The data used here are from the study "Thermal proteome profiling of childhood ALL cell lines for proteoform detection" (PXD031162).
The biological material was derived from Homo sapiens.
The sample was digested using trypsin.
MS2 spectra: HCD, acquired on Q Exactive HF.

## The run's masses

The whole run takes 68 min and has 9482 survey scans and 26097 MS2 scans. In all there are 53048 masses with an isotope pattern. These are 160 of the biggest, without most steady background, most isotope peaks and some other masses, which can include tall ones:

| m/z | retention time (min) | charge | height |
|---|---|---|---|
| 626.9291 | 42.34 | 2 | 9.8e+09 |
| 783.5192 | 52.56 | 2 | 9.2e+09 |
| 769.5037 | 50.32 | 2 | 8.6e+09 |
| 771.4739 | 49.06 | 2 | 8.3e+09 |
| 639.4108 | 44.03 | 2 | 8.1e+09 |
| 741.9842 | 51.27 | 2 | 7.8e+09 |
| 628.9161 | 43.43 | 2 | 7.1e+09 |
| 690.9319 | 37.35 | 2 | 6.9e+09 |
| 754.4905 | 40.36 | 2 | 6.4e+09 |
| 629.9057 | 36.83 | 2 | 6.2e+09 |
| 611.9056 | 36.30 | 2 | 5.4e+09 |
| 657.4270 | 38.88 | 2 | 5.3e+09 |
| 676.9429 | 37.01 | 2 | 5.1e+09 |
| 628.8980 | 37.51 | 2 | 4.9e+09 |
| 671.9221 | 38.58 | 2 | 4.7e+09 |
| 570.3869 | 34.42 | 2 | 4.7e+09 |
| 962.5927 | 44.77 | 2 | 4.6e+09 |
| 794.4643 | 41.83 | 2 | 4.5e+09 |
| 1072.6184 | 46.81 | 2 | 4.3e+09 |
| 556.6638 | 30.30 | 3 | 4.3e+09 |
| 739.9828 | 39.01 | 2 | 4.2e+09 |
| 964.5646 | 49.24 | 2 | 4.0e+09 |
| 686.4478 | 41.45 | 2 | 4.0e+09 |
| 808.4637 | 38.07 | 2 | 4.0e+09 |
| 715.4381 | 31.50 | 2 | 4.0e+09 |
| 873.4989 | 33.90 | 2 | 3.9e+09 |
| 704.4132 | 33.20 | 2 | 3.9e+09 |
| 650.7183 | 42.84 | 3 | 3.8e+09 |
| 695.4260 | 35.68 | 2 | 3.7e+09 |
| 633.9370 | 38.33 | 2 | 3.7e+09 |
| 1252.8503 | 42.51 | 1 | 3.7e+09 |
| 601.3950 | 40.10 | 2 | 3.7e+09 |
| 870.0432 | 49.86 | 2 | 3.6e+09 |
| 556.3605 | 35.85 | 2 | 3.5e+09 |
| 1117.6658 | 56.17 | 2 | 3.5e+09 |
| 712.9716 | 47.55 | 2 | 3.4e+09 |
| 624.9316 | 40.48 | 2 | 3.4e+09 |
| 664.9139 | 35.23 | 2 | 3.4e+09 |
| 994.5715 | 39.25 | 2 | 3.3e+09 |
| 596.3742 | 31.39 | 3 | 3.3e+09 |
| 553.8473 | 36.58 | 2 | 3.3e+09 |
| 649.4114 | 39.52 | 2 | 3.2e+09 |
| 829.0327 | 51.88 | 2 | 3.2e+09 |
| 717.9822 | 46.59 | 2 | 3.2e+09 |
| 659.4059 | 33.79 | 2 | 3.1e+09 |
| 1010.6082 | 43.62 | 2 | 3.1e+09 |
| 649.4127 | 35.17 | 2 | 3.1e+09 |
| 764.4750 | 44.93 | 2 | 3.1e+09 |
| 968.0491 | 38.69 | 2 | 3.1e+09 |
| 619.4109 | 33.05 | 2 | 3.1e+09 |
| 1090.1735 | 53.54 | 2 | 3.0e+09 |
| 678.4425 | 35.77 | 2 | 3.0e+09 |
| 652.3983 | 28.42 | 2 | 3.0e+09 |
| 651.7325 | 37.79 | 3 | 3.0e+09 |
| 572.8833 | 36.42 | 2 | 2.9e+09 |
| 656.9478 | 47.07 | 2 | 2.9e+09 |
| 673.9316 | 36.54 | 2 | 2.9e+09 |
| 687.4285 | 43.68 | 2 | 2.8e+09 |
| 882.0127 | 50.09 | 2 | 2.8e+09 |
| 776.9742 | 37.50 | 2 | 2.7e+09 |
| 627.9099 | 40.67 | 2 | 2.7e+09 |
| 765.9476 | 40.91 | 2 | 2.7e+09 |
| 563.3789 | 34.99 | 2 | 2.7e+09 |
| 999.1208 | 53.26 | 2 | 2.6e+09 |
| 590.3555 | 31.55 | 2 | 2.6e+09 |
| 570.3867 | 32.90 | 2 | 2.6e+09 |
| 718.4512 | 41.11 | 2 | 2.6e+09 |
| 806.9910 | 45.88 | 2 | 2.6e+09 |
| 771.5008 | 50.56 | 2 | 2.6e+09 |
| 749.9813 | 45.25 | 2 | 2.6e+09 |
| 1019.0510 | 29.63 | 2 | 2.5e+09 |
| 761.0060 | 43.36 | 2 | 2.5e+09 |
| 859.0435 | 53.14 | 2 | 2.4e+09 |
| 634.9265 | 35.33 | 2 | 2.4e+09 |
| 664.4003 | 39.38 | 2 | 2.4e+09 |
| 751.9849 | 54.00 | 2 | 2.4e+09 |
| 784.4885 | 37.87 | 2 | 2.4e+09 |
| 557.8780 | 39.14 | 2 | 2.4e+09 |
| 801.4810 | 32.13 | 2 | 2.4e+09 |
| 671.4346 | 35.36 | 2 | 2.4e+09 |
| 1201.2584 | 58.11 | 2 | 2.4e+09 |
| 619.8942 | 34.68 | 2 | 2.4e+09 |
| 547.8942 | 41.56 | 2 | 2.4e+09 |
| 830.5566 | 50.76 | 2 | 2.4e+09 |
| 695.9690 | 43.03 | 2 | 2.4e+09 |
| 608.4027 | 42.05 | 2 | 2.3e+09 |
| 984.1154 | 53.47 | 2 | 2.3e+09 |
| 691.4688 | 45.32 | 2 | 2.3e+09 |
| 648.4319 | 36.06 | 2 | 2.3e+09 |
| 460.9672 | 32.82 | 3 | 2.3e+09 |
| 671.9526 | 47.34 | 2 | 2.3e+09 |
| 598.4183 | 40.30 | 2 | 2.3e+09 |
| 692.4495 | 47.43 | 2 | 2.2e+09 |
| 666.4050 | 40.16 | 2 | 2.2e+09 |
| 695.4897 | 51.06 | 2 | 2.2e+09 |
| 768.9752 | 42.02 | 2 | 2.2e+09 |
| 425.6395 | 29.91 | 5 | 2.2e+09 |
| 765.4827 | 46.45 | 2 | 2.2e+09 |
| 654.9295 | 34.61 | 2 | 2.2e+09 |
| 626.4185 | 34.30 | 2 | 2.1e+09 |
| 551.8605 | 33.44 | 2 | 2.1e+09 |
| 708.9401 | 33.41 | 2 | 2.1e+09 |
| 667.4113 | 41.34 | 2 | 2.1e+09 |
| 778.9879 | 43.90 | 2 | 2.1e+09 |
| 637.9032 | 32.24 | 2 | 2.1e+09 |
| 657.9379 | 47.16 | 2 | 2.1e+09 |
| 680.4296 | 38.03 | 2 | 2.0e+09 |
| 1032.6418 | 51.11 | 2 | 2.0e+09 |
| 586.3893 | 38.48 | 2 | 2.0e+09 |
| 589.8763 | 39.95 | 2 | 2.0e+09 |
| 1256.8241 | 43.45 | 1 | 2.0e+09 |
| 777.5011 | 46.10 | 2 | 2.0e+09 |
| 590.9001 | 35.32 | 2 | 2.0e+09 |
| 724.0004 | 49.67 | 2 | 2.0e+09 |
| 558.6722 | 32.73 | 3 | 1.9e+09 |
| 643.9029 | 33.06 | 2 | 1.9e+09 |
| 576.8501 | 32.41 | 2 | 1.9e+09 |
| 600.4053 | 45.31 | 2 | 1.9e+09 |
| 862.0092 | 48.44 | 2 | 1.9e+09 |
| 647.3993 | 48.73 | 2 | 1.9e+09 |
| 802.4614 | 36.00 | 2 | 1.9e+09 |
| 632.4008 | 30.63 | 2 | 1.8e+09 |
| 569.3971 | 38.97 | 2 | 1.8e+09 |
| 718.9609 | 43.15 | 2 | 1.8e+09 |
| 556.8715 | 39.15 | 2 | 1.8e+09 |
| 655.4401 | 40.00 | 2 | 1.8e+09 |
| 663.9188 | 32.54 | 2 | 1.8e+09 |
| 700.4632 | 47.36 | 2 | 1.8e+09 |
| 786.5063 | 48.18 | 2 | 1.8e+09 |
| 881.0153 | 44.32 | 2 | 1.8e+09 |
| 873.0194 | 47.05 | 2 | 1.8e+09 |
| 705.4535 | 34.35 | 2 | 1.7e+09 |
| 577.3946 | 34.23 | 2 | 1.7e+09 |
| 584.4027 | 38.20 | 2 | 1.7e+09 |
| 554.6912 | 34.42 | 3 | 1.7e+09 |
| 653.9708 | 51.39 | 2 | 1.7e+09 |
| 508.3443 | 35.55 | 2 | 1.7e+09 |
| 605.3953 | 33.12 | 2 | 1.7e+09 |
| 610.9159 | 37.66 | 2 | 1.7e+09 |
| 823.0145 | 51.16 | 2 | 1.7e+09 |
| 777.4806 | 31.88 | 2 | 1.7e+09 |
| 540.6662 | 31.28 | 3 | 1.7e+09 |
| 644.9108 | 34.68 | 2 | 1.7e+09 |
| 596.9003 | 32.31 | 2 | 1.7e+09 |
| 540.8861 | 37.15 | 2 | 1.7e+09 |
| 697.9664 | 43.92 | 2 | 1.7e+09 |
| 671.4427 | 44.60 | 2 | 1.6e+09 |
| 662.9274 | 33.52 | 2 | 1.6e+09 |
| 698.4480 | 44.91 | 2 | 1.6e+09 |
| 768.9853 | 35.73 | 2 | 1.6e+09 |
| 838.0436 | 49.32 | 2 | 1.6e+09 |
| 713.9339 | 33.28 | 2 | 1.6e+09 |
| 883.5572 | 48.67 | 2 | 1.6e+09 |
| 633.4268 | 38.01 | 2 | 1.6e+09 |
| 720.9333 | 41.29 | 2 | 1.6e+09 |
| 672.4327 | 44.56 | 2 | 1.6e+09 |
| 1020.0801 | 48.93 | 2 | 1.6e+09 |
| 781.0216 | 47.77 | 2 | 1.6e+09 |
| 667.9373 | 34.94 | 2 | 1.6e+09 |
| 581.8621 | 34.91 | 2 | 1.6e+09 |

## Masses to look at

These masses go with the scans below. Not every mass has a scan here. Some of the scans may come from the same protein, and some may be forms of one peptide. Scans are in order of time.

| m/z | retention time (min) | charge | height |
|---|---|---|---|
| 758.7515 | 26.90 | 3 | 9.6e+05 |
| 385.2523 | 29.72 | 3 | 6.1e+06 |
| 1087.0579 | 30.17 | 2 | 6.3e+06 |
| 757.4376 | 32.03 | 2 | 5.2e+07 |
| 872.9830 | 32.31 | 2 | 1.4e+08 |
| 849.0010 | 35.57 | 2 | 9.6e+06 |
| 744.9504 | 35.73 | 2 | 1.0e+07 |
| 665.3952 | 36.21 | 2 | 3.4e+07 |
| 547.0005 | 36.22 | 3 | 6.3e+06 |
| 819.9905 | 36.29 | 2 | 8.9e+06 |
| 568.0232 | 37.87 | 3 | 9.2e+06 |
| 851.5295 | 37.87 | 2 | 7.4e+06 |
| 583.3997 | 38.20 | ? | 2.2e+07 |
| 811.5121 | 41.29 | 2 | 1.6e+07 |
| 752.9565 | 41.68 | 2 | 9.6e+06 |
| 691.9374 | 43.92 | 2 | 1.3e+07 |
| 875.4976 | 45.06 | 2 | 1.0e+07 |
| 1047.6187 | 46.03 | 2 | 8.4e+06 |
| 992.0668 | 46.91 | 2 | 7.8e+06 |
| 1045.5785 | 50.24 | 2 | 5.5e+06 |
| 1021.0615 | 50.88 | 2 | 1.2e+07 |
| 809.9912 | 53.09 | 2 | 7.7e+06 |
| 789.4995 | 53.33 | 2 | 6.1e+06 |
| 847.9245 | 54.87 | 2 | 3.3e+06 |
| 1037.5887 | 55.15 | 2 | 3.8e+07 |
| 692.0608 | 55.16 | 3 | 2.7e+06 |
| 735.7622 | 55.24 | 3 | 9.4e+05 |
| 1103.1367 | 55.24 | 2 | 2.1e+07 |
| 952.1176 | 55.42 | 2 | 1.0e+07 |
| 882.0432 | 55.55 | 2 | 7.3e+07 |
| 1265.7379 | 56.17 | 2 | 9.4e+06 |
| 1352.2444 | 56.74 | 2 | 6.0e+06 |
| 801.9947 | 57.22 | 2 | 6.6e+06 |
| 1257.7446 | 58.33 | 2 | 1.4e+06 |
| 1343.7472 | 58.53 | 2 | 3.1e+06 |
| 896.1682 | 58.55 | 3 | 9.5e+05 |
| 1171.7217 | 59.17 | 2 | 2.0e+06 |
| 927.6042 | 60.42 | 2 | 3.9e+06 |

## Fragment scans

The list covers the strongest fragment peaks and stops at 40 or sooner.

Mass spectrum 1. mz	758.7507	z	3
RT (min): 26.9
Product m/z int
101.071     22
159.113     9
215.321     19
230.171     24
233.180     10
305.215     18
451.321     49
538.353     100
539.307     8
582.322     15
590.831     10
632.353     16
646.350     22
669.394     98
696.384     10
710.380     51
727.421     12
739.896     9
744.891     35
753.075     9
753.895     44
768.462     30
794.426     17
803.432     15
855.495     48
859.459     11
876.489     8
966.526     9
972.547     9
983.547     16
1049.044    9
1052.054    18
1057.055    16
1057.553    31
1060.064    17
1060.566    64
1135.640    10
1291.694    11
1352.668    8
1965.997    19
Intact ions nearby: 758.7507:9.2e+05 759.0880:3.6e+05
Assigned peaks:
451.321  y1 +K[TMTpro]
538.353  y2 +S
669.394  y3 +M
768.462  y4 +V
855.495  y5 +S
983.547  y6 +Q
876.489  b5
582.322  b8++ +LSS
1291.694  b9 +Q
646.350  b9++
710.380  b10++ +Q
753.895  b11++ +S
803.432  b12++ +V
966.526  y6-NH3
859.459  b5-NH3
972.547  b6-NH3
744.891  b11-H2O++
794.426  b12-H2O++
753.075  precursor-NH3+++
101.071  imm. Q
305.215  tag ion
Best match: [TMTpro]-REGTQLSSQQSVMSK[TMTpro], probability 0.99
Source protein: Protein mono-ADP-ribosyltransferase PARP14 (PARP14, Q460N5)

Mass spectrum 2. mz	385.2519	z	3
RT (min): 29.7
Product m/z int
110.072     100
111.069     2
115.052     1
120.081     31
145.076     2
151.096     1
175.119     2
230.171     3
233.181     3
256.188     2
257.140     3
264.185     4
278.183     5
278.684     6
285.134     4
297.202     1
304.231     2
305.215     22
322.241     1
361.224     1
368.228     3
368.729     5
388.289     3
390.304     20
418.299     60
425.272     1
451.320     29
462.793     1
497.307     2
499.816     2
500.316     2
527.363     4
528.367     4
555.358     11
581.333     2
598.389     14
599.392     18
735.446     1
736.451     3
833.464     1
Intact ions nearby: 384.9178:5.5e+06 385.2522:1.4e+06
Assigned peaks:
175.119  y1 +R
599.392  y5
736.451  y6 +H
368.729  y6++
418.299  b1 +[TMTpro]-L
555.358  b2 +H
278.183  b2++
368.228  y3-NH3
390.304  a1
527.363  a2
110.072  imm. H
305.215  tag ion
Best match: [TMTpro]-LHITIPR, probability 0.60

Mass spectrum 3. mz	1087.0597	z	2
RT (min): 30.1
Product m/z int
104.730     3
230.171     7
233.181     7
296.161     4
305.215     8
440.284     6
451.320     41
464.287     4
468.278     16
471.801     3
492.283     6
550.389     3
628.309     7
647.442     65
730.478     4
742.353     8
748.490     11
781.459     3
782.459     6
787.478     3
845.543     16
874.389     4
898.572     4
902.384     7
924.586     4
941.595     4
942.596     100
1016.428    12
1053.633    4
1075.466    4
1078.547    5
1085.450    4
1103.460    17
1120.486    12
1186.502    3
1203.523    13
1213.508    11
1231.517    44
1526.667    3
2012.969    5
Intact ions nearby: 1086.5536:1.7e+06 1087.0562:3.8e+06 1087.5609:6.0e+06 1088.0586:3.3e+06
Assigned peaks:
451.320  y1 +K[TMTpro]
550.389  y2 +V
647.442  y3 +P
748.490  y4 +T
845.543  y5 +P
942.596  y6 +P
471.801  y6++
468.278  b1 +[TMTpro]-Y
628.309  b2 +C[Carbamidomethyl]
742.353  b3 +N
902.384  b4 +C[Carbamidomethyl]
1016.428  b5 +N
1103.460  b6 +S
1231.517  b7 +Q
1526.667  b10 +PPT
730.478  y4-H2O
924.586  y6-H2O
1053.633  y7-NH3
1085.450  b6-H2O
1213.508  b7-H2O
440.284  a1
874.389  a4
1075.466  a6
1203.523  a7
1078.547  precursor-NH3++
296.161  int PPT
492.283  int PPTPV
305.215  tag ion
Best match: [TMTpro]-YC[Carbamidomethyl]NC[Carbamidomethyl]NSQPPTPVK[TMTpro], probability 0.99
Source protein: Phosphofurin acidic cluster sorting protein 2 (PACS2, Q86VP3)

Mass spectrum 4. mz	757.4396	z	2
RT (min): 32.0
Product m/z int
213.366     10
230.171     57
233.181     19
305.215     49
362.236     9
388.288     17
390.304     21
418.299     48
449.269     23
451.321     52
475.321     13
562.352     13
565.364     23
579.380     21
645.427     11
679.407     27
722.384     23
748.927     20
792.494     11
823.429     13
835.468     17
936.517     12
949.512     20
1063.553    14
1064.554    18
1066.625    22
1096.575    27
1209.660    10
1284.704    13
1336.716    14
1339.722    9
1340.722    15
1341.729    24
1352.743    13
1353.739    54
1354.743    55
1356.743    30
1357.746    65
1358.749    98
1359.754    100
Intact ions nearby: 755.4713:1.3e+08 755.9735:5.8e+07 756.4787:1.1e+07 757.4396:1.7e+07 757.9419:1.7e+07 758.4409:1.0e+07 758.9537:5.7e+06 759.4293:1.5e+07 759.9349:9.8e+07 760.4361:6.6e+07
Assigned peaks:
451.321  y1 +K[TMTpro]
565.364  y2 +N
679.407  y3 +N
792.494  y4 +L
1096.575  y7 +GSC[Carbamidomethyl]
418.299  b1 +[TMTpro]-L
475.321  b2 +G
562.352  b3 +S
722.384  b4 +C[Carbamidomethyl]
835.468  b5 +L
949.512  b6 +N
1063.553  b7 +N
390.304  a1
748.927  precursor-NH3++
305.215  tag ion
1064.554  b7 13C
Best match: [TMTpro]-LGSC[Carbamidomethyl]LNNK[TMTpro], probability 0.99
Source protein: Serine hydroxymethyltransferase, mitochondrial (SHMT2, P34897) (or a close relative)

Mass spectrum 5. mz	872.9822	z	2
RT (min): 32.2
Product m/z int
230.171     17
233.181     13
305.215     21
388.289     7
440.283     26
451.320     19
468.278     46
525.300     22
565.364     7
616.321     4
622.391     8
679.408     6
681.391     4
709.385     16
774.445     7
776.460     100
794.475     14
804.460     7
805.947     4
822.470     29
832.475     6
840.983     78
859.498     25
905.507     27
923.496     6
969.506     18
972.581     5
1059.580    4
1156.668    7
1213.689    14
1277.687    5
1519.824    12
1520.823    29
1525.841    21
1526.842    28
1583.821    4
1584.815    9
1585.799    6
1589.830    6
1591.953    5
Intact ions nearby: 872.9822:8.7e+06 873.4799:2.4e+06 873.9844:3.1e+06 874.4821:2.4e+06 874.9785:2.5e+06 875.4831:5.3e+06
Assigned peaks:
451.320  y1 +K[TMTpro]
565.364  y2 +N
622.391  y3 +G
679.408  y4 +G
776.460  y5 +P
923.496  y6 +M[Oxidation]
1277.687  y10
468.278  b1 +[TMTpro]-Y
525.300  b2 +G
709.385  b4 +PS
822.470  b5 +L
969.506  b6 +M[Oxidation]
859.498  y6-CH4SO
972.581  y7-CH4SO
1156.668  y9-CH4SO
1213.689  y10-CH4SO
804.460  b5-H2O
905.507  b6-CH4SO
1059.580  b8-CH4SO
440.283  a1
681.391  a4
794.475  a5
840.983  precursor-CH4SO++
305.215  tag ion
Best match: [TMTpro]-YGPSLM[Oxidation]PGGNK[TMTpro], probability 0.99
Source protein: 6-phosphogluconate dehydrogenase, decarboxylating (PGD, P52209)

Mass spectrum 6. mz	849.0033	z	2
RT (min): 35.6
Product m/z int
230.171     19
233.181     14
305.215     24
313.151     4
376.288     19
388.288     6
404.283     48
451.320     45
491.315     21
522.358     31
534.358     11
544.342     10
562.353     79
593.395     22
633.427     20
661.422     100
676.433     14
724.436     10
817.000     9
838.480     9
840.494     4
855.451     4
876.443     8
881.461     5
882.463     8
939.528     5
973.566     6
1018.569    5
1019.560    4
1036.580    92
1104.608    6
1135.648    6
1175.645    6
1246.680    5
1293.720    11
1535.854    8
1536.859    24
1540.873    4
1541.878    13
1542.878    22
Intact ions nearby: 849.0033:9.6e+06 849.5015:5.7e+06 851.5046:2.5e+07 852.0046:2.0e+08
Assigned peaks:
451.320  y1 +K[TMTpro]
522.358  y2 +A
593.395  y3 +A
724.436  y4 +M
838.480  y5 +N
939.528  y6 +T
1036.580  y7 +P
1135.648  y8 +V
1293.720  y10 +SA
404.283  b1 +[TMTpro]-V
491.315  b2 +S
562.353  b3 +A
661.422  b4 +V
973.566  b7 +PTN
1104.608  b8 +M
1175.645  b9 +A
1246.680  b10 +A
1018.569  y7-H2O
1019.560  y7-NH3
544.342  b3-H2O
376.288  a1
534.358  a3
633.427  a4
840.494  precursor-NH3++
313.151  int PTN
305.215  tag ion
Best match: [TMTpro]-VSAVPTNMAAK[TMTpro], probability 0.99
Source protein: Zinc finger RNA-binding protein (ZFR, Q96KR1)

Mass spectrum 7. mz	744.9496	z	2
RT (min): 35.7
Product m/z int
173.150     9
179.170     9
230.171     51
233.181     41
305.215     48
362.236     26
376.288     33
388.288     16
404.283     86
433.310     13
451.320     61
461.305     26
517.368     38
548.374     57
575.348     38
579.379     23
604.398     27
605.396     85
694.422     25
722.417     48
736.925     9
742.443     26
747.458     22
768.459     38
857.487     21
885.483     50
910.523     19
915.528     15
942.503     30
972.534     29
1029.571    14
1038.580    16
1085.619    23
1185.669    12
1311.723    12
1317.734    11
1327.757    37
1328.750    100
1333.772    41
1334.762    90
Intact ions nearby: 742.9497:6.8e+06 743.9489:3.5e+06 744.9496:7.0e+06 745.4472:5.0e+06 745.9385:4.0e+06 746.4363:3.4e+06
Assigned peaks: nothing assigned
Best match: unassigned

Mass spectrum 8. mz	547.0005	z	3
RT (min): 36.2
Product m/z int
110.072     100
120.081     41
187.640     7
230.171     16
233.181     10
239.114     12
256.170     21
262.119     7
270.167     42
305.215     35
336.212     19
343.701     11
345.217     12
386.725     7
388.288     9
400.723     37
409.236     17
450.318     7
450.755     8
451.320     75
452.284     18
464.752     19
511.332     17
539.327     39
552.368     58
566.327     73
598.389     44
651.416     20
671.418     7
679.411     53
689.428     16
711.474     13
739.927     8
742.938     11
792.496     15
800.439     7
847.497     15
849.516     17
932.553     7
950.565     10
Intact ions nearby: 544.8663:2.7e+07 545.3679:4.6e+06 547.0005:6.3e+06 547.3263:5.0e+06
Assigned peaks:
451.320  y1 +K[TMTpro]
552.368  y2 +T
689.428  y3 +H
345.217  y3++
847.497  y5 +GT
452.284  b1 +[TMTpro]-F
566.327  b2 +N
679.411  b3 +I
792.496  b4 +L
849.516  b5 +G
950.565  b6 +T
671.418  y3-H2O
336.212  y3-H2O++
932.553  b6-H2O
651.416  a3
239.114  int TH
110.072  imm. H
120.081  imm. F
305.215  tag ion
Best match: [TMTpro]-FNILGTHTK[TMTpro], probability 0.99
Source protein: Signal transducer and activator of transcription 1-alpha/beta (STAT1, P42224)

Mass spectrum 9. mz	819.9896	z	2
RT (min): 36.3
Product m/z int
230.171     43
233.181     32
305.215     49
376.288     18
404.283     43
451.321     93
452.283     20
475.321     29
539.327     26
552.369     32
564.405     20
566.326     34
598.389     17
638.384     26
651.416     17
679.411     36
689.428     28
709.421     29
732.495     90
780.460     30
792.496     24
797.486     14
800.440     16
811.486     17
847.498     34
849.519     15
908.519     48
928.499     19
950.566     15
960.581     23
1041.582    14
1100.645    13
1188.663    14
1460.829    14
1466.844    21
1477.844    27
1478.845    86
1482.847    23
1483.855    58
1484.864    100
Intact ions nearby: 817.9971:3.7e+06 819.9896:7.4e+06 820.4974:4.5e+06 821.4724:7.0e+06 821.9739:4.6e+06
The same neutral mass as scan 8, in a different charge state and at about the same time. Shared peaks include scan 8's b3, b4, b5, b6, y1, y2, y3 and y5.
Assigned peaks:
451.321  y1 +K[TMTpro]
552.369  y2 +T
689.428  y3 +H
847.498  y5 +GT
960.581  y6 +L
452.283  b1 +[TMTpro]-F
566.326  b2 +N
679.411  b3 +I
792.496  b4 +L
849.519  b5 +G
950.566  b6 +T
1188.663  b8 +HT
651.416  a3
811.486  precursor-NH3++
305.215  tag ion
Best match: [TMTpro]-FNILGTHTK[TMTpro], probability 0.90
Source protein: Signal transducer and activator of transcription 1-alpha/beta (STAT1, P42224)

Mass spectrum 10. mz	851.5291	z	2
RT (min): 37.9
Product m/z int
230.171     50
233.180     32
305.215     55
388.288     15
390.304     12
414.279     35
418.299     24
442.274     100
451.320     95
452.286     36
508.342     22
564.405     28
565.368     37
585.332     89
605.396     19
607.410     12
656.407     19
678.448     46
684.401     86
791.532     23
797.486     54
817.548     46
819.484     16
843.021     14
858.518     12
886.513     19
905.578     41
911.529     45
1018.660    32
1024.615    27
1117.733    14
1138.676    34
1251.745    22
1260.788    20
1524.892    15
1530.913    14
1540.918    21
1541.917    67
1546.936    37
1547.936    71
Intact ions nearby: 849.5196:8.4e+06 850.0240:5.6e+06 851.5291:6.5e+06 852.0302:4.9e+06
Assigned peaks:
451.320  y1 +K[TMTpro]
564.405  y2 +L
678.448  y3 +N
791.532  y4 +I
905.578  y5 +N
1018.660  y6 +I
1117.733  y7 +V
1260.788  y8 +E[Methyl]
442.274  b1 +[TMTpro]-H
585.332  b2 +E[Methyl]
684.401  b3 +V
797.486  b4 +I
911.529  b5 +N
1024.615  b6 +I
1251.745  b8 +NL
414.279  a1
656.407  a3
843.021  precursor-NH3++
305.215  tag ion
Best match: [TMTpro]-HE[Methyl]VININLK[TMTpro], probability 0.90
Source protein: Glutathione S-transferase omega-1 (GSTO1, P78417)

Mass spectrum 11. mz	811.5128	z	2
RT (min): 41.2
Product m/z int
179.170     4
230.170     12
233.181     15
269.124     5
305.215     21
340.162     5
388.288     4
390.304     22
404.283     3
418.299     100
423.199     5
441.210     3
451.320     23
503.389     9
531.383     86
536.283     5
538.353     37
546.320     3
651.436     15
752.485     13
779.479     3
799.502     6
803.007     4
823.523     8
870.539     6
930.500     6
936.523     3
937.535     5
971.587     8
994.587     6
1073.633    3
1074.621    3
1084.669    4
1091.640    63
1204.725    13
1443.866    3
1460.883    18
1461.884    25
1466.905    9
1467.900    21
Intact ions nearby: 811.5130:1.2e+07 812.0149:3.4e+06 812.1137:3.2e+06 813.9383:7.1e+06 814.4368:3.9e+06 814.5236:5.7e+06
Assigned peaks:
451.320  y1 +K[TMTpro]
538.353  y2 +S
651.436  y3 +I
752.485  y4 +T
823.523  y5 +A
994.587  y7 +GN
1091.640  y8 +P
546.320  y8++
1204.725  y9 +L
418.299  b1 +[TMTpro]-L
531.383  b2 +L
799.502  b5 +PGN
870.539  b6 +A
971.587  b7 +T
1084.669  b8 +I
1073.633  y8-H2O
1074.621  y8-NH3
390.304  a1
503.389  a2
269.124  int PGN
340.162  int PGNA
441.210  int PGNAT
305.215  tag ion
Best match: [TMTpro]-LLPGNATISK[TMTpro], probability 0.99
Source protein: Protein mono-ADP-ribosyltransferase PARP14 (PARP14, Q460N5)

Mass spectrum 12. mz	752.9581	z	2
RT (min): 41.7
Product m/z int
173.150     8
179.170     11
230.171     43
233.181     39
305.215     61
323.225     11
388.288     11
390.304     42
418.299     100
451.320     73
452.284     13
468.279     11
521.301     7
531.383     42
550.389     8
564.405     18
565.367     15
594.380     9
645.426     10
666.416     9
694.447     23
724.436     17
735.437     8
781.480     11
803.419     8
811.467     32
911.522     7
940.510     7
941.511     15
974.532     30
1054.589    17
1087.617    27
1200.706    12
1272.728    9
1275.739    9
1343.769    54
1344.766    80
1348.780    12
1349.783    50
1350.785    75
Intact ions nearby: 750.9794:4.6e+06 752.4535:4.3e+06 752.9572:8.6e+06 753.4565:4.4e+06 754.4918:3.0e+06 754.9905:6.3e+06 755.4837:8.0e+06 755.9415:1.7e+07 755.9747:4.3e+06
Assigned peaks:
451.320  y1 +K[TMTpro]
564.405  y2 +L
724.436  y3 +C[Carbamidomethyl]
811.467  y4 +S
974.532  y5 +Y
1087.617  y6 +I
418.299  b1 +[TMTpro]-I
531.383  b2 +I
694.447  b3 +Y
781.480  b4 +S
941.511  b5 +C[Carbamidomethyl]
1054.589  b6 +L
390.304  a1
305.215  tag ion
Best match: [TMTpro]-IIYSC[Carbamidomethyl]LK[TMTpro], probability 0.99
Source protein: Signal transducer and activator of transcription 1-alpha/beta (STAT1, P42224)

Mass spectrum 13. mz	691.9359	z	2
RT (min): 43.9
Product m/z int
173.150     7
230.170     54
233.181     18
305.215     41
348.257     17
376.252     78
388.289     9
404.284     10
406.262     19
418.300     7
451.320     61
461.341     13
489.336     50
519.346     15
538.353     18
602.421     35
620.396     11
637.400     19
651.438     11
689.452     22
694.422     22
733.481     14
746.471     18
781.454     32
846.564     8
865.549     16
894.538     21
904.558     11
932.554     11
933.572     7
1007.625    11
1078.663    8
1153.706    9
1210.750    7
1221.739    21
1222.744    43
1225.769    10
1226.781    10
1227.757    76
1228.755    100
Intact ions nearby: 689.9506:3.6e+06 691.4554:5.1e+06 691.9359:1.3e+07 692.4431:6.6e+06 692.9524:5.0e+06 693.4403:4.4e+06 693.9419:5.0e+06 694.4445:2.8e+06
Assigned peaks:
451.320  y1 +K[TMTpro]
637.400  y2 +W
694.422  y3 +G
894.538  y5 +SL
1007.625  y6 +L
376.252  b1 +[TMTpro]-A
489.336  b2 +L
689.452  b4 +SL
746.471  b5 +G
932.554  b6 +W
348.257  a1
461.341  a2
904.558  a6
305.215  tag ion
Best match: [TMTpro]-ALSLGWK[TMTpro], probability 0.45 or [TMTpro]-ALLSGWK[TMTpro], probability 0.35
Two adjacent residues could be the other way round.
Source protein: Electron transfer flavoprotein beta subunit lysine methyltransferase (ETFBKMT, Q8IXQ9), if the peptide is right

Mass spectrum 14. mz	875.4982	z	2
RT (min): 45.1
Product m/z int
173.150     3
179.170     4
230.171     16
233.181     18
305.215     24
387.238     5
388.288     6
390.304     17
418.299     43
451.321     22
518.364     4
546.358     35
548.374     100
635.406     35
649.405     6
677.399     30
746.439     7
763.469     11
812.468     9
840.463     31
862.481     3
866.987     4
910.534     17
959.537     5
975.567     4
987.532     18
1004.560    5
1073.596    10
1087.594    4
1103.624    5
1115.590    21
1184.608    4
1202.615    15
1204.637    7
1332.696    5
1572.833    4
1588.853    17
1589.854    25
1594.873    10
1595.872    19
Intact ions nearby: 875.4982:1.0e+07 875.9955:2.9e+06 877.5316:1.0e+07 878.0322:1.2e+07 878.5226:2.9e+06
Assigned peaks:
451.321  y1 +K[TMTpro]
548.374  y2 +P
635.406  y3 +S
763.469  y4 +Q
910.534  y5 +F
1073.596  y6 +Y
1204.637  y7 +M
1332.696  y8 +Q
418.299  b1 +[TMTpro]-L
546.358  b2 +Q
677.399  b3 +M
840.463  b4 +Y
987.532  b5 +F
1115.590  b6 +Q
1202.615  b7 +S
746.439  y4-NH3
1184.608  b7-H2O
390.304  a1
518.364  a2
649.405  a3
812.468  a4
959.537  a5
1087.594  a6
866.987  precursor-NH3++
305.215  tag ion
Best match: [TMTpro]-LQMYFQSPK[TMTpro], probability 0.99
Source protein: Protein mono-ADP-ribosyltransferase PARP14 (PARP14, Q460N5)

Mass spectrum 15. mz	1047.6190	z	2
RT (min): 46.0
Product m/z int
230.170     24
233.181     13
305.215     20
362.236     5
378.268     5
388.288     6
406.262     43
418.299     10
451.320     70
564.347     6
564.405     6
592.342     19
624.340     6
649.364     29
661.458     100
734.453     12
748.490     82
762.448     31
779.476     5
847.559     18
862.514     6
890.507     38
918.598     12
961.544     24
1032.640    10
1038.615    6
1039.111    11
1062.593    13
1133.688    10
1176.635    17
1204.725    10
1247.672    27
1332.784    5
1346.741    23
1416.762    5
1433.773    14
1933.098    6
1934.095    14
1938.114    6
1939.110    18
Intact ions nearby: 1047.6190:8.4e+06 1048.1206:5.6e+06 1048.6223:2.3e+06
Assigned peaks:
451.320  y1 +K[TMTpro]
564.405  y2 +L
661.458  y3 +P
748.490  y4 +S
847.559  y5 +V
918.598  y6 +A
1032.640  y7 +N
1133.688  y8 +T
1204.725  y9 +A
1332.784  y10 +Q
406.262  b1 +[TMTpro]-T
592.342  b2 +W
649.364  b3 +G
762.448  b4 +L
890.507  b5 +Q
961.544  b6 +A
1062.593  b7 +T
1176.635  b8 +N
1247.672  b9 +A
1346.741  b10 +V
1433.773  b11 +S
378.268  a1
564.347  a2
734.453  a4
862.514  a5
1038.615  precursor-H2O++
1039.111  precursor-NH3++
305.215  tag ion
Best match: [TMTpro]-TWGLQATNAVSPLK[TMTpro], probability 0.99
Source protein: Ubiquinone biosynthesis monooxygenase COQ6, mitochondrial (COQ6, Q9Y2Z9)

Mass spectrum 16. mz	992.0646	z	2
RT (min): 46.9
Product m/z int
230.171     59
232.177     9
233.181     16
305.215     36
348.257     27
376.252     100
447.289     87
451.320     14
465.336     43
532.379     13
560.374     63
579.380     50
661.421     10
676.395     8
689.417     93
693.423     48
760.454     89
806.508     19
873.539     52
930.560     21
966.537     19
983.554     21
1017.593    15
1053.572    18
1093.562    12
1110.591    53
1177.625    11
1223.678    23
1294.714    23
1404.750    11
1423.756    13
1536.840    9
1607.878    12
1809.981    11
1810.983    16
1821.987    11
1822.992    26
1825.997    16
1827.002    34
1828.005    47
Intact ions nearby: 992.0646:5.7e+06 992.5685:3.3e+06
Assigned peaks:
451.320  y1 +K[TMTpro]
966.537  y5
1053.572  y6 +S
1110.591  y7 +G
1223.678  y8 +L
1294.714  y9 +A
1423.756  y10 +E
1536.840  y11 +L
1607.878  y12 +A
376.252  b1 +[TMTpro]-A
447.289  b2 +A
560.374  b3 +L
689.417  b4 +E
760.454  b5 +A
873.539  b6 +L
930.560  b7 +G
1017.593  b8 +S
1093.562  y7-NH3
348.257  a1
532.379  a3
661.421  a4
983.554  precursor-NH3++
305.215  tag ion
Best match: [TMTpro]-AALEALGSC[Propionamide]LNNK[TMTpro], probability 0.70
Source protein: Serine hydroxymethyltransferase, mitochondrial (SHMT2, P34897), if the peptide is right

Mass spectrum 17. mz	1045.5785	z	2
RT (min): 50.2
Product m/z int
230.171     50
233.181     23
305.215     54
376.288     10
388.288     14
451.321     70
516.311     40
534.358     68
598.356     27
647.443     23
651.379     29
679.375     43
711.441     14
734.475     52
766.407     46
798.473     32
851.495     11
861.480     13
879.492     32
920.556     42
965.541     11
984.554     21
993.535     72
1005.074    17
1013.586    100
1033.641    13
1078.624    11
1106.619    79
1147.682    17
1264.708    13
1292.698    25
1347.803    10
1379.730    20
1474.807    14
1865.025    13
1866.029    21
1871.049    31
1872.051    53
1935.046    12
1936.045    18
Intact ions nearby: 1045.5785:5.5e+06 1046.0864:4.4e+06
Assigned peaks:
451.321  y1 +K[TMTpro]
598.356  y2 +M[Oxidation]
711.441  y3 +I
798.473  y4 +S
984.554  y5 +W
516.311  b2 +[TMTpro]-PN
679.375  b3 +Y
766.407  b4 +S
879.492  b5 +L
993.535  b6 +N
1106.619  b7 +L
1292.698  b8 +W
1379.730  b9 +S
534.358  y2-CH4SO
647.443  y3-CH4SO
734.475  y4-CH4SO
920.556  y5-CH4SO
1033.641  y6-CH4SO
1147.682  y7-CH4SO
1347.803  y9-CH4SO
861.480  b5-H2O
1474.807  b10-H2O
651.379  a3
851.495  a5
965.541  a6
1078.624  a7
1264.708  a8
1013.586  precursor-CH4SO++
305.215  tag ion
Best match: [TMTpro]-PNYSLNLWSIM[Oxidation]K[TMTpro], probability 0.90
Source protein: Oxysterol-binding protein 1 (OSBP, P22059) (or a close relative)

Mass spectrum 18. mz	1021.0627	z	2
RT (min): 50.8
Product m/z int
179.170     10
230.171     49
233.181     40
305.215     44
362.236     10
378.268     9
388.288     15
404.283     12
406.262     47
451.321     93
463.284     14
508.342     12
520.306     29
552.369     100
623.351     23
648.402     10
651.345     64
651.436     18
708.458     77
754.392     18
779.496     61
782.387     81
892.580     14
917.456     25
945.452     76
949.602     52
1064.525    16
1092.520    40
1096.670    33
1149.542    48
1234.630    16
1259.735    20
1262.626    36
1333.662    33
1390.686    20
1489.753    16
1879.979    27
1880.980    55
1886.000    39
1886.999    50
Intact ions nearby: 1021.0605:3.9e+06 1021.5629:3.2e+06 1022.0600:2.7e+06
Assigned peaks:
451.321  y1 +K[TMTpro]
552.369  y2 +T
651.436  y3 +V
708.458  y4 +G
779.496  y5 +A
892.580  y6 +L
949.602  y7 +G
1096.670  y8 +F
1259.735  y9 +Y
406.262  b1 +[TMTpro]-T
463.284  b2 +G
520.306  b3 +G
651.345  b4 +M
782.387  b5 +M
945.452  b6 +Y
1092.520  b7 +F
1149.542  b8 +G
1262.626  b9 +L
1333.662  b10 +A
1390.686  b11 +G
1489.753  b12 +V
378.268  a1
623.351  a4
754.392  a5
917.456  a6
1064.525  a7
1234.630  a9
305.215  tag ion
Best match: [TMTpro]-TGGMMYFGLAGVTK[TMTpro], probability 0.99
Source protein: Disco-interacting protein 2 homolog B (DIP2B, Q9P265)

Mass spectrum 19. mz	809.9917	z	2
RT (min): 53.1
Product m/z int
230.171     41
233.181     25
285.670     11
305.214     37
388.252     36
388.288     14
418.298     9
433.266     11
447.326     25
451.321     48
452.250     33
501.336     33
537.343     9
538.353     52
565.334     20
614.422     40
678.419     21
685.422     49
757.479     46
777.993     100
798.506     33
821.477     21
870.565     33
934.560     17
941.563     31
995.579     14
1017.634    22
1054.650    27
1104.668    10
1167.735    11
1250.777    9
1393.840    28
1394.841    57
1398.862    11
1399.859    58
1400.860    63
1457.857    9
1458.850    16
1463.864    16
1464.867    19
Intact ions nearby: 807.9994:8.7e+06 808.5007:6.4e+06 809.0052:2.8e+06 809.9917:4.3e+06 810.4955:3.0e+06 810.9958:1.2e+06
Assigned peaks:
451.321  y1 +K[TMTpro]
538.353  y2 +S
685.422  y3 +F
798.506  y4 +L
941.563  y5 +E[Methyl]
1054.650  y6 +L
1167.735  y7 +I
452.250  b1 +[TMTpro]-M[Oxidation]
565.334  b2 +I
678.419  b3 +L
821.477  b4 +E[Methyl]
934.560  b5 +L
501.336  b2-CH4SO
614.422  b3-CH4SO
757.479  b4-CH4SO
870.565  b5-CH4SO
1017.634  b6-CH4SO
1104.668  b7-CH4SO
537.343  a2
777.993  precursor-CH4SO++
305.214  tag ion
Best match: [TMTpro]-M[Oxidation]ILE[Methyl]LFSK[TMTpro], probability 0.90
Source protein: Glutathione S-transferase omega-1 (GSTO1, P78417)

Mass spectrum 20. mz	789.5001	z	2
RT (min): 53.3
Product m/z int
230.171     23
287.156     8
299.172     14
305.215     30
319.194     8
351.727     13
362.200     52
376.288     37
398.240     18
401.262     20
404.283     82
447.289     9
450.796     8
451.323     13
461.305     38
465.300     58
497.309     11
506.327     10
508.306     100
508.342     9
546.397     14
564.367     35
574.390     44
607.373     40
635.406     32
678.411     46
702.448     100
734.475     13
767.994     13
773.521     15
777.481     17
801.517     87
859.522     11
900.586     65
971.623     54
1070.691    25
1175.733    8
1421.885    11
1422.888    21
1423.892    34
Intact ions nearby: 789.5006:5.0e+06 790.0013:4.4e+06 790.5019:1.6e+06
Assigned peaks: nothing assigned
Best match: not identified

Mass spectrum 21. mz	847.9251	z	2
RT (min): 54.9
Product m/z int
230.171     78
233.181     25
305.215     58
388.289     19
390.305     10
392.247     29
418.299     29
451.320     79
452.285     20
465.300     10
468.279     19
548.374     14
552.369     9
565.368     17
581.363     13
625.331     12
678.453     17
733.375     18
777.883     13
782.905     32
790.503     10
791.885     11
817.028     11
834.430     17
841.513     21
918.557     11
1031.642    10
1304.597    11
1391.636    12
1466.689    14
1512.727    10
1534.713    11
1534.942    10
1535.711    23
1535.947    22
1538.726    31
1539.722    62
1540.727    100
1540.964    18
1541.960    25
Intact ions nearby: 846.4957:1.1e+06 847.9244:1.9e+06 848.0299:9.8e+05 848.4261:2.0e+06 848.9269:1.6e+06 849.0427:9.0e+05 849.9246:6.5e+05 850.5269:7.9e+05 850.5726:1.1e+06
Assigned peaks: nothing assigned
Best match: no confident match

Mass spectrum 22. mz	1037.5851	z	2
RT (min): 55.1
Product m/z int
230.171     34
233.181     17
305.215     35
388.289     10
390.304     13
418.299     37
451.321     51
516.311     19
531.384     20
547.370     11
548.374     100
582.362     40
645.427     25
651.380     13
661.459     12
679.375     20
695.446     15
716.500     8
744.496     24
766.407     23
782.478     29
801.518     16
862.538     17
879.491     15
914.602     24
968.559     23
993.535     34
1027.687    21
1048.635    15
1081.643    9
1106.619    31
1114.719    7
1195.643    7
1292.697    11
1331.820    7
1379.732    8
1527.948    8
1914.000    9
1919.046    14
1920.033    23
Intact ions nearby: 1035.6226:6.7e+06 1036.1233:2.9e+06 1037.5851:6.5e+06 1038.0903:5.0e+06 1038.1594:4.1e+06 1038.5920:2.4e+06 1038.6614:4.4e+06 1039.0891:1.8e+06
Relative to scan 17, this peptide measures about 15.99 Da lighter. Shared peaks include that scan's b3, b4, b5, b6, b7, b8, b9 and y1. Shifted by that mass: scan 17's y2 to 582.362, y3 to 695.446, y4 to 782.478, y5 to 968.559.
Assigned peaks:
451.321  y1 +K[TMTpro]
582.362  y2 +M
695.446  y3 +I
782.478  y4 +S
968.559  y5 +W
1081.643  y6 +L
516.311  b2 +[TMTpro]-PN
679.375  b3 +Y
766.407  b4 +S
879.491  b5 +L
993.535  b6 +N
1106.619  b7 +L
1292.697  b8 +W
1379.732  b9 +S
651.380  a3
305.215  tag ion
Best match: [TMTpro]-PNYSLNLWSIMK[TMTpro], probability 0.99
Source protein: Oxysterol-binding protein 1 (OSBP, P22059) (or a close relative)

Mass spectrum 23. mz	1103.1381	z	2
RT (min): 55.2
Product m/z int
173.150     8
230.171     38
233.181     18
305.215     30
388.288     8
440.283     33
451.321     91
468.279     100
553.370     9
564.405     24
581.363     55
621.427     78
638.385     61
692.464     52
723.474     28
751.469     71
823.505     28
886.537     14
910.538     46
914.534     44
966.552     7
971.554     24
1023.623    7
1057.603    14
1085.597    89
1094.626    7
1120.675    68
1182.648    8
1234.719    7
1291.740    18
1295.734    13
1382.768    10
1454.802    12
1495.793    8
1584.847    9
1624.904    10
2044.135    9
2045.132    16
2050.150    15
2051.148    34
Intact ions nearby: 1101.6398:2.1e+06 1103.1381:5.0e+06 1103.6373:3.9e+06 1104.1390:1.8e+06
Assigned peaks:
451.321  y1 +K[TMTpro]
564.405  y2 +L
621.427  y3 +G
692.464  y4 +A
823.505  y5 +M
910.538  y6 +S
1023.623  y7 +L
1120.675  y8 +P
1234.719  y9 +N
1291.740  y10 +G
1454.802  y11 +Y
1624.904  y13 +GL
468.279  b1 +[TMTpro]-Y
581.363  b2 +L
638.385  b3 +G
751.469  b4 +L
914.534  b5 +Y
971.554  b6 +G
1085.597  b7 +N
1182.648  b8 +P
1295.734  b9 +L
1382.768  b10 +S
1584.847  b12 +MA
1495.793  b11-H2O
440.283  a1
553.370  a2
723.474  a4
886.537  a5
1057.603  a7
1094.626  precursor-NH3++
305.215  tag ion
Best match: [TMTpro]-YLGLYGNPLSMAGLK[TMTpro], probability 0.99
Source protein: Leucine-rich repeat-containing protein 14 (LRRC14, Q15048)

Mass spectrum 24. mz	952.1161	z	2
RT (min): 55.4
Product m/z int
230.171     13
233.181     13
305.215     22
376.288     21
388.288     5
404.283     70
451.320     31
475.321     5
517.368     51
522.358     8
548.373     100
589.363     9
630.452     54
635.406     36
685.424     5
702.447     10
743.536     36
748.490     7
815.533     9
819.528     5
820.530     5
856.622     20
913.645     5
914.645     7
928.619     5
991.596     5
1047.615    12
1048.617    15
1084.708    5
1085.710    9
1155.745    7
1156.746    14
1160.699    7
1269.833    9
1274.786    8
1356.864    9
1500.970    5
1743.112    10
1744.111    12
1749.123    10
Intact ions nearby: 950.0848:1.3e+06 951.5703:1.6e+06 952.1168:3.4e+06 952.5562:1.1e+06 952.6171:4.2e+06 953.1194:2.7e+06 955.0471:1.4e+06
Assigned peaks:
451.320  y1 +K[TMTpro]
548.373  y2 +P
635.406  y3 +S
748.490  y4 +L
819.528  y5 +A
1047.615  y8 +GGN
1160.699  y9 +L
404.283  b1 +[TMTpro]-V
517.368  b2 +L
630.452  b3 +I
743.536  b4 +L
856.622  b5 +L
913.645  b6 +G
1084.708  b8 +GN
1155.745  b9 +A
685.424  y11-NH3++
376.288  a1
305.215  tag ion
Best match: [TMTpro]-VLILLGGNALSPK[TMTpro], probability 0.99
Source protein: MAD2L1-binding protein (MAD2L1BP, Q15013)
Probably mixed in: [TMTpro]-VANLLLC[Carbamidomethyl]MYAK[TMTpro] (2+), giving b2 475.321, y2 522.358, b3 589.363, b4 702.447, b5 815.533, b6 928.619

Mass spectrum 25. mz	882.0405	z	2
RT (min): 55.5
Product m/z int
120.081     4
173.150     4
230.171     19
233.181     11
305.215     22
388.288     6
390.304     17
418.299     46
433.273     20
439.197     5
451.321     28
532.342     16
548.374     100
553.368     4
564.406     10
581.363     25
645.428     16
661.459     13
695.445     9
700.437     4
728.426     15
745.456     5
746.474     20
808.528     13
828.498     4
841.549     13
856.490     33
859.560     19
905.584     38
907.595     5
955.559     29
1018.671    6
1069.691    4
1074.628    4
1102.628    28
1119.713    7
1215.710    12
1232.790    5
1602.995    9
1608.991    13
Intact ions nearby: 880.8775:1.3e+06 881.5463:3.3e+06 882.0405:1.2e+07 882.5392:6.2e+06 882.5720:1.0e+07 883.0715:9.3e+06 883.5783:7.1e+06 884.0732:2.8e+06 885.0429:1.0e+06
Assigned peaks:
451.321  y1 +K[TMTpro]
548.374  y2 +P
661.459  y3 +L
808.528  y4 +F
907.595  y5 +V
418.299  b1 +[TMTpro]-I
581.363  b2 +Y
728.426  b3 +F
856.490  b4 +Q
955.559  b5 +V
1102.628  b6 +F
1215.710  b7 +L
390.304  a1
553.368  a2
700.437  a3
828.498  a4
1074.628  a6
439.197  int YFQ
120.081  imm. F
305.215  tag ion
Best match: [TMTpro]-IYFQVFLPK[TMTpro], probability 0.99
Source protein: AN1-type zinc finger protein 1 (ZFAND1, Q8TCF1)

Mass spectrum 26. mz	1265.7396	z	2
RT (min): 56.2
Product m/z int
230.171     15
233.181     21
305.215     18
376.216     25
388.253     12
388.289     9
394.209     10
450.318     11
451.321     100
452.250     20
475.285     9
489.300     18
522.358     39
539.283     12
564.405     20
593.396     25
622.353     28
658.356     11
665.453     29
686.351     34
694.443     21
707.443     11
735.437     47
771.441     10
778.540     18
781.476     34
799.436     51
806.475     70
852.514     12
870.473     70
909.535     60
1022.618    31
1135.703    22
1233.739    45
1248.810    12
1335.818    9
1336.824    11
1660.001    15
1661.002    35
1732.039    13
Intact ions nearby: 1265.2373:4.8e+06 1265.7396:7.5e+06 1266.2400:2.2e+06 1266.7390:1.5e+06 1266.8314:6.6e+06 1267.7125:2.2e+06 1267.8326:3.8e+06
Assigned peaks:
451.321  y1 +K[TMTpro]
522.358  y2 +A
593.396  y3 +A
694.443  y4 +T
781.476  y5 +S
852.514  y6 +A
909.535  y7 +G
1022.618  y8 +I
1135.703  y9 +I
1335.818  y11 +SI
1660.001  y14 +PNL
452.250  b1 +[TMTpro]-M[Oxidation]
539.283  b2 +S
686.351  b3 +F
799.436  b4 +I
870.473  b5 +A
475.285  b2-CH4SO
622.353  b3-CH4SO
735.437  b4-CH4SO
806.475  b5-CH4SO
658.356  a3
771.441  a4
305.215  tag ion
1336.824  y11 13C
1661.002  y14 13C
Best match: [TMTpro]-M[Oxidation]SFIAPNLSIIIGASTAAK[TMTpro] with an M+1 precursor, probability 0.99
Source protein: U4/U6 small nuclear ribonucleoprotein Prp31 (PRPF31, Q8WWY3)

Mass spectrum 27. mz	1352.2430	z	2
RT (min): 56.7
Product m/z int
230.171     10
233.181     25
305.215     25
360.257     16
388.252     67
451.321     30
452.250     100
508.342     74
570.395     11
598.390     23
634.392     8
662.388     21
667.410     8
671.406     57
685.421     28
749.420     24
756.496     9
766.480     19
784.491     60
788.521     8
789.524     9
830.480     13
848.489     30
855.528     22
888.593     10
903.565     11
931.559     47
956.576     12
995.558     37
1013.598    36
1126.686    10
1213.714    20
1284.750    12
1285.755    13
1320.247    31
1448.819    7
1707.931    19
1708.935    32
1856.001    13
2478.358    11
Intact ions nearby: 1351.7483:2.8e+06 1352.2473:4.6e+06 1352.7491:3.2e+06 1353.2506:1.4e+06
Assigned peaks:
451.321  y1 +K[TMTpro]
508.342  y2 +G
671.406  y3 +Y
784.491  y4 +L
855.528  y5 +A
956.576  y6 +T
1013.598  y7 +G
1126.686  y8 +L
1213.714  y9 +S
1284.750  y10 +A
1707.931  y13 +PYY
452.250  b1 +[TMTpro]-M[Oxidation]
662.388  b3 +PL
749.420  b4 +S
848.489  b5 +V
995.558  b6 +F
766.480  y4-H2O
598.390  b3-CH4SO
685.421  b4-CH4SO
830.480  b5-H2O
931.559  b6-CH4SO
634.392  a3
305.215  tag ion
1285.755  y10 13C
1708.935  y13 13C
Best match: [TMTpro]-M[Oxidation]PLSVFPYYASLGTALYGK[TMTpro] with an M+1 precursor, probability 0.99
Source protein: Protein mono-ADP-ribosyltransferase PARP14 (PARP14, Q460N5)

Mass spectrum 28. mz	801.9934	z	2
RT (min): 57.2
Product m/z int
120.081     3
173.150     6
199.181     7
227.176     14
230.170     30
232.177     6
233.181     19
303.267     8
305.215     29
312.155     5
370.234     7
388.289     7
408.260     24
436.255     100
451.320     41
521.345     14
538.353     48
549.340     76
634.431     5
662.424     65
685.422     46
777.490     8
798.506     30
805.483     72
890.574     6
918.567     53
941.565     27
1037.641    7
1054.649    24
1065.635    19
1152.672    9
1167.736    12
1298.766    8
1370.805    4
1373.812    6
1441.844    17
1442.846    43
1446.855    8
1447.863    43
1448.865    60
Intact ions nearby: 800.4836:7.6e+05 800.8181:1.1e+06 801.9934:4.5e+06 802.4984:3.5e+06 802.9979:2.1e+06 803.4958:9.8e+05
Relative to scan 19, the neutral mass is about 16.00 Da lighter. Shared peaks include that scan's y1, y2, y3, y4, y5, y6 and y7. Moved by the same mass: that scan's b1 to 436.255, b2 to 549.340, b3 to 662.424, b4 to 805.483, b5 to 918.567.
Assigned peaks:
451.320  y1 +K[TMTpro]
538.353  y2 +S
685.422  y3 +F
798.506  y4 +L
941.565  y5 +E[Methyl]
1054.649  y6 +L
1167.736  y7 +I
436.255  b1 +[TMTpro]-M
549.340  b2 +I
662.424  b3 +L
805.483  b4 +E[Methyl]
918.567  b5 +L
1065.635  b6 +F
1152.672  b7 +S
408.260  a1
521.345  a2
634.431  a3
777.490  a4
890.574  a5
1037.641  a6
199.181  int IL-CO
227.176  int IL
370.234  int ILE[Methyl]
120.081  imm. F
305.215  tag ion
Best match: [TMTpro]-MILE[Methyl]LFSK[TMTpro], probability 0.90
Source protein: Glutathione S-transferase omega-1 (GSTO1, P78417)

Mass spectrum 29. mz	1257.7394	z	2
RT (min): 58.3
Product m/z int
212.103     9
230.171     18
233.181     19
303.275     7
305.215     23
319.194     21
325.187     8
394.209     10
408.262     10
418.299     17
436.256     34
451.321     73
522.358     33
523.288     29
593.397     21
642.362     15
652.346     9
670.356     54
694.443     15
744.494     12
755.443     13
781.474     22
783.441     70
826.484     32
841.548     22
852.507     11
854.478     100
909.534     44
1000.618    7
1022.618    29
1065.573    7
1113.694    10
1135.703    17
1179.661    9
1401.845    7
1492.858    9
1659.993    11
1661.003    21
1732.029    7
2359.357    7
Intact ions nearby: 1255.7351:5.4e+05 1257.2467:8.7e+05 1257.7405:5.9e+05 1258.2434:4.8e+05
Assigned peaks:
451.321  y1 +K[TMTpro]
522.358  y2 +A
593.397  y3 +A
694.443  y4 +T
781.474  y5 +S
852.507  y6 +A
909.534  y7 +G
1022.618  y8 +I
1135.703  y9 +I
1659.993  y14
436.256  b1 +[TMTpro]-M
523.288  b2 +S
670.356  b3 +F
783.441  b4 +I
854.478  b5 +A
1065.573  b7 +PN
652.346  b3-H2O
408.262  a1
642.362  a3
755.443  a4
826.484  a5
212.103  int PN
325.187  int PNL
305.215  tag ion
1661.003  y14 13C
Best match: [TMTpro]-MSFIAPNLSIIIGASTAAK[TMTpro] with an M+1 precursor, probability 0.95
Source protein: U4/U6 small nuclear ribonucleoprotein Prp31 (PRPF31, Q8WWY3)

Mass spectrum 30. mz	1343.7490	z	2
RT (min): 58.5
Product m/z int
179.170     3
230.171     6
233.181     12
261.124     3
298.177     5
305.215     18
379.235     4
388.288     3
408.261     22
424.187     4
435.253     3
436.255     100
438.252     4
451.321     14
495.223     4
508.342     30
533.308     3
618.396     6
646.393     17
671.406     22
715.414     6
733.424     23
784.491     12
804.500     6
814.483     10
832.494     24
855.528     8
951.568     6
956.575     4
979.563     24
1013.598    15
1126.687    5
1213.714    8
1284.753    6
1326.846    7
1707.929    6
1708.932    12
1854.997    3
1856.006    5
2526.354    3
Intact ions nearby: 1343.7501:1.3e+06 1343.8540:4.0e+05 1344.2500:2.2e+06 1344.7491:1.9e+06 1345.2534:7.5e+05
Assigned peaks:
451.321  y1 +K[TMTpro]
508.342  y2 +G
671.406  y3 +Y
784.491  y4 +L
855.528  y5 +A
956.575  y6 +T
1013.598  y7 +G
1126.687  y8 +L
1213.714  y9 +S
1284.753  y10 +A
1707.929  y13 +PYY
1854.997  y14 +F
436.255  b1 +[TMTpro]-M
533.308  b2 +P
646.393  b3 +L
733.424  b4 +S
832.494  b5 +V
979.563  b6 +F
715.414  b4-H2O
814.483  b5-H2O
408.261  a1
618.396  a3
804.500  a5
951.568  a6
261.124  int PY
298.177  int PLS
424.187  int PYY
495.223  int PYYA
305.215  tag ion
1708.932  y13 13C
1856.006  y14 13C
Best match: [TMTpro]-MPLSVFPYYASLGTALYGK[TMTpro], probability 0.99
Source protein: Protein mono-ADP-ribosyltransferase PARP14 (PARP14, Q460N5)

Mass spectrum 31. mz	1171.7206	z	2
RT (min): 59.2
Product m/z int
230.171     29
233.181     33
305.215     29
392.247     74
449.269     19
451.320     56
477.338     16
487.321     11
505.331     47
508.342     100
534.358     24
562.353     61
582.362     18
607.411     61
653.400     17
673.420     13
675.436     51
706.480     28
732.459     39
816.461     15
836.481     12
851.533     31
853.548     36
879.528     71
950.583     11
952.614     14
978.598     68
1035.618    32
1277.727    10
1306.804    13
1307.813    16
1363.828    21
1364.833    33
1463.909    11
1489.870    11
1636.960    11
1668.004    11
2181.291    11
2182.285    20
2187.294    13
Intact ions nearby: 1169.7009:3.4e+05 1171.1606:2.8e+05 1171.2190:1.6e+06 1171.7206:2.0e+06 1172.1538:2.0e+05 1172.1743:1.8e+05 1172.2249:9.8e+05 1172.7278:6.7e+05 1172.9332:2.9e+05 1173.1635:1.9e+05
Assigned peaks:
451.320  y1 +K[TMTpro]
508.342  y2 +G
607.411  y3 +V
706.480  y4 +V
853.548  y5 +F
952.614  y6 +V
1306.804  y10
1363.828  y11 +G
392.247  b1 +[TMTpro]-S
449.269  b2 +G
562.353  b3 +L
675.436  b4 +L
732.459  b5 +G
879.528  b6 +F
978.598  b7 +V
1035.618  b8 +G
534.358  a3
851.533  a6
305.215  tag ion
1307.813  y10 13C
1364.833  y11 13C
Best match: [TMTpro]-SGLLGFVGPGSLVFVVGK[TMTpro] with an M+1 precursor, probability 0.90
Source protein: Disco-interacting protein 2 homolog B (DIP2B, Q9P265)

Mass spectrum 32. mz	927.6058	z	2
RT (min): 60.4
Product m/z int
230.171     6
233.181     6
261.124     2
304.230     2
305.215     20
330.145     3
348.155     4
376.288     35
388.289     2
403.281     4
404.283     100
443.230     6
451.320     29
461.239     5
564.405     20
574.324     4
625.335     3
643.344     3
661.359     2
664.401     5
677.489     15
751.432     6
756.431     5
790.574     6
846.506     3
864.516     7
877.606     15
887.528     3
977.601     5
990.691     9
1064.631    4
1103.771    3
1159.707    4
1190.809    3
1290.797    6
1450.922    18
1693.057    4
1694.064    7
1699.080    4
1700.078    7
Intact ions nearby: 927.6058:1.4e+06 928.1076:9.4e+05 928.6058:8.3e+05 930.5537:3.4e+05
Assigned peaks:
451.320  y1 +K[TMTpro]
564.405  y2 +L
677.489  y3 +L
790.574  y4 +L
877.606  y5 +S
990.691  y6 +I
1103.771  y7 +I
1190.809  y8 +S
1450.922  y10 +PY
404.283  b1 +[TMTpro]-V
664.401  b3 +PY
751.432  b4 +S
864.516  b5 +I
977.601  b6 +I
1064.631  b7 +S
1290.797  b9 +LL
846.506  b5-H2O
1159.707  b8-H2O
376.288  a1
261.124  int PY
330.145  int PYS-H2O
348.155  int PYS
461.239  int PYSI
574.324  int PYSII
661.359  int PYSIIS
305.215  tag ion
Best match: [TMTpro]-VPYSIISLLLK[TMTpro], probability 0.99
Source protein: Tyrosine-protein phosphatase non-receptor type 9 (PTPN9, P43378)

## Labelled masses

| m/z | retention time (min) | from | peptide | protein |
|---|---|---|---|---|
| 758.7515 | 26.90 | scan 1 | [TMTpro]-REGTQLSSQQSVMSK[TMTpro] | PARP14 |
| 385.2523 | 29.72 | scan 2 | [TMTpro]-LHITIPR (uncertain) | - |
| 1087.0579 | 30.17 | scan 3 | [TMTpro]-YC[Carbamidomethyl]NC[Carbamidomethyl]NSQPPTPVK[TMTpro] | PACS2 |
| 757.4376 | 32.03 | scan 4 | [TMTpro]-LGSC[Carbamidomethyl]LNNK[TMTpro] | SHMT2 (or a close relative) |
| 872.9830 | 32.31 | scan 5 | [TMTpro]-YGPSLM[Oxidation]PGGNK[TMTpro] | PGD |
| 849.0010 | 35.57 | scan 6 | [TMTpro]-VSAVPTNMAAK[TMTpro] | ZFR |
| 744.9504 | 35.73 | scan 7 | unknown | - |
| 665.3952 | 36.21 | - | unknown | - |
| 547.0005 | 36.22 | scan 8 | [TMTpro]-FNILGTHTK[TMTpro] | STAT1 |
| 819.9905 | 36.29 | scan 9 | [TMTpro]-FNILGTHTK[TMTpro] | STAT1 |
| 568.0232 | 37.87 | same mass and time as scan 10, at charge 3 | [TMTpro]-HE[Methyl]VININLK[TMTpro] | GSTO1 |
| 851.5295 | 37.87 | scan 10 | [TMTpro]-HE[Methyl]VININLK[TMTpro] | GSTO1 |
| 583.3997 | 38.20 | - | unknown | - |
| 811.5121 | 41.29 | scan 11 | [TMTpro]-LLPGNATISK[TMTpro] | PARP14 |
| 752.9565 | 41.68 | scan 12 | [TMTpro]-IIYSC[Carbamidomethyl]LK[TMTpro] | STAT1 |
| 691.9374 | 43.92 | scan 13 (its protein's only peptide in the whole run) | [TMTpro]-ALSLGWK[TMTpro] (only a guess) | ETFBKMT, if the peptide is right (rests on one peptide) |
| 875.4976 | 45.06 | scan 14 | [TMTpro]-LQMYFQSPK[TMTpro] | PARP14 |
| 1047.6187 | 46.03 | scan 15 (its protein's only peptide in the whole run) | [TMTpro]-TWGLQATNAVSPLK[TMTpro] | COQ6 (rests on one peptide) |
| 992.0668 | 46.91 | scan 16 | [TMTpro]-AALEALGSC[Propionamide]LNNK[TMTpro] (uncertain) | SHMT2, if the peptide is right |
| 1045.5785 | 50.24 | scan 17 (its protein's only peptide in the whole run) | [TMTpro]-PNYSLNLWSIM[Oxidation]K[TMTpro] | OSBP (or a close relative) (rests on one peptide) |
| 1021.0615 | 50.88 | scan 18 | [TMTpro]-TGGMMYFGLAGVTK[TMTpro] | DIP2B |
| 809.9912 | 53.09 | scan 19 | [TMTpro]-M[Oxidation]ILE[Methyl]LFSK[TMTpro] | GSTO1 |
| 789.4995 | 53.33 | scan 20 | unknown | - |
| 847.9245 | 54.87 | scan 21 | unknown | - |
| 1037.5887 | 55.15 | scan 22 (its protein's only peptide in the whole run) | [TMTpro]-PNYSLNLWSIMK[TMTpro] | OSBP (or a close relative) (rests on one peptide) |
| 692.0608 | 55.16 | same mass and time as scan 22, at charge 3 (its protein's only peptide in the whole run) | [TMTpro]-PNYSLNLWSIMK[TMTpro] | OSBP (or a close relative) (rests on one peptide) |
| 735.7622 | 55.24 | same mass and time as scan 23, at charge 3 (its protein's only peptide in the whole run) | [TMTpro]-YLGLYGNPLSMAGLK[TMTpro] | LRRC14 (rests on one peptide) |
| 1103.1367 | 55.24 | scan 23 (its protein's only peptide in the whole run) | [TMTpro]-YLGLYGNPLSMAGLK[TMTpro] | LRRC14 (rests on one peptide) |
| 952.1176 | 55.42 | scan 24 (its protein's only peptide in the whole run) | [TMTpro]-VLILLGGNALSPK[TMTpro] | MAD2L1BP (rests on one peptide) |
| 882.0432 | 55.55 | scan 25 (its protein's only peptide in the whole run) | [TMTpro]-IYFQVFLPK[TMTpro] | ZFAND1 (rests on one peptide) |
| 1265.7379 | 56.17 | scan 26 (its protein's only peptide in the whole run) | [TMTpro]-M[Oxidation]SFIAPNLSIIIGASTAAK[TMTpro] with an M+1 precursor | PRPF31 (rests on one peptide) |
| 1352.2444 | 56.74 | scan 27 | [TMTpro]-M[Oxidation]PLSVFPYYASLGTALYGK[TMTpro] with an M+1 precursor | PARP14 |
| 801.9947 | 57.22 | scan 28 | [TMTpro]-MILE[Methyl]LFSK[TMTpro] | GSTO1 |
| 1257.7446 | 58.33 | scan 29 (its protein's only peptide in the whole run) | [TMTpro]-MSFIAPNLSIIIGASTAAK[TMTpro] with an M+1 precursor | PRPF31 (rests on one peptide) |
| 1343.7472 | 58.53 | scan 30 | [TMTpro]-MPLSVFPYYASLGTALYGK[TMTpro] | PARP14 |
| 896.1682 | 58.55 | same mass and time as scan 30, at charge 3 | [TMTpro]-MPLSVFPYYASLGTALYGK[TMTpro] | PARP14 |
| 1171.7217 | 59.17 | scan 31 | [TMTpro]-SGLLGFVGPGSLVFVVGK[TMTpro] with an M+1 precursor | DIP2B |
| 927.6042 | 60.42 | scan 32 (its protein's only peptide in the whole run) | [TMTpro]-VPYSIISLLLK[TMTpro] | PTPN9 (rests on one peptide) |

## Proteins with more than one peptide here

- Scans 1, 11, 14, 27 and 30: 4 peptides of Protein mono-ADP-ribosyltransferase PARP14 (PARP14, Q460N5). These scans cover residues 27-35, 293-311, 859-868 and 1386-1400 of its 1801 residues.
- Scans 8, 9 and 12: 2 peptides of Signal transducer and activator of transcription 1-alpha/beta (STAT1, P42224). These scans cover residues 104-110 and 380-388 of its 750 residues.
- Scans 10, 19 and 28: 2 peptides of Glutathione S-transferase omega-1 (GSTO1, P78417). These scans cover residues 49-57 and 115-122 of its 241 residues.
- Scans 18 and 31: 2 peptides of Disco-interacting protein 2 homolog B (DIP2B, Q9P265). These scans cover residues 758-771 and 794-811 of its 1576 residues.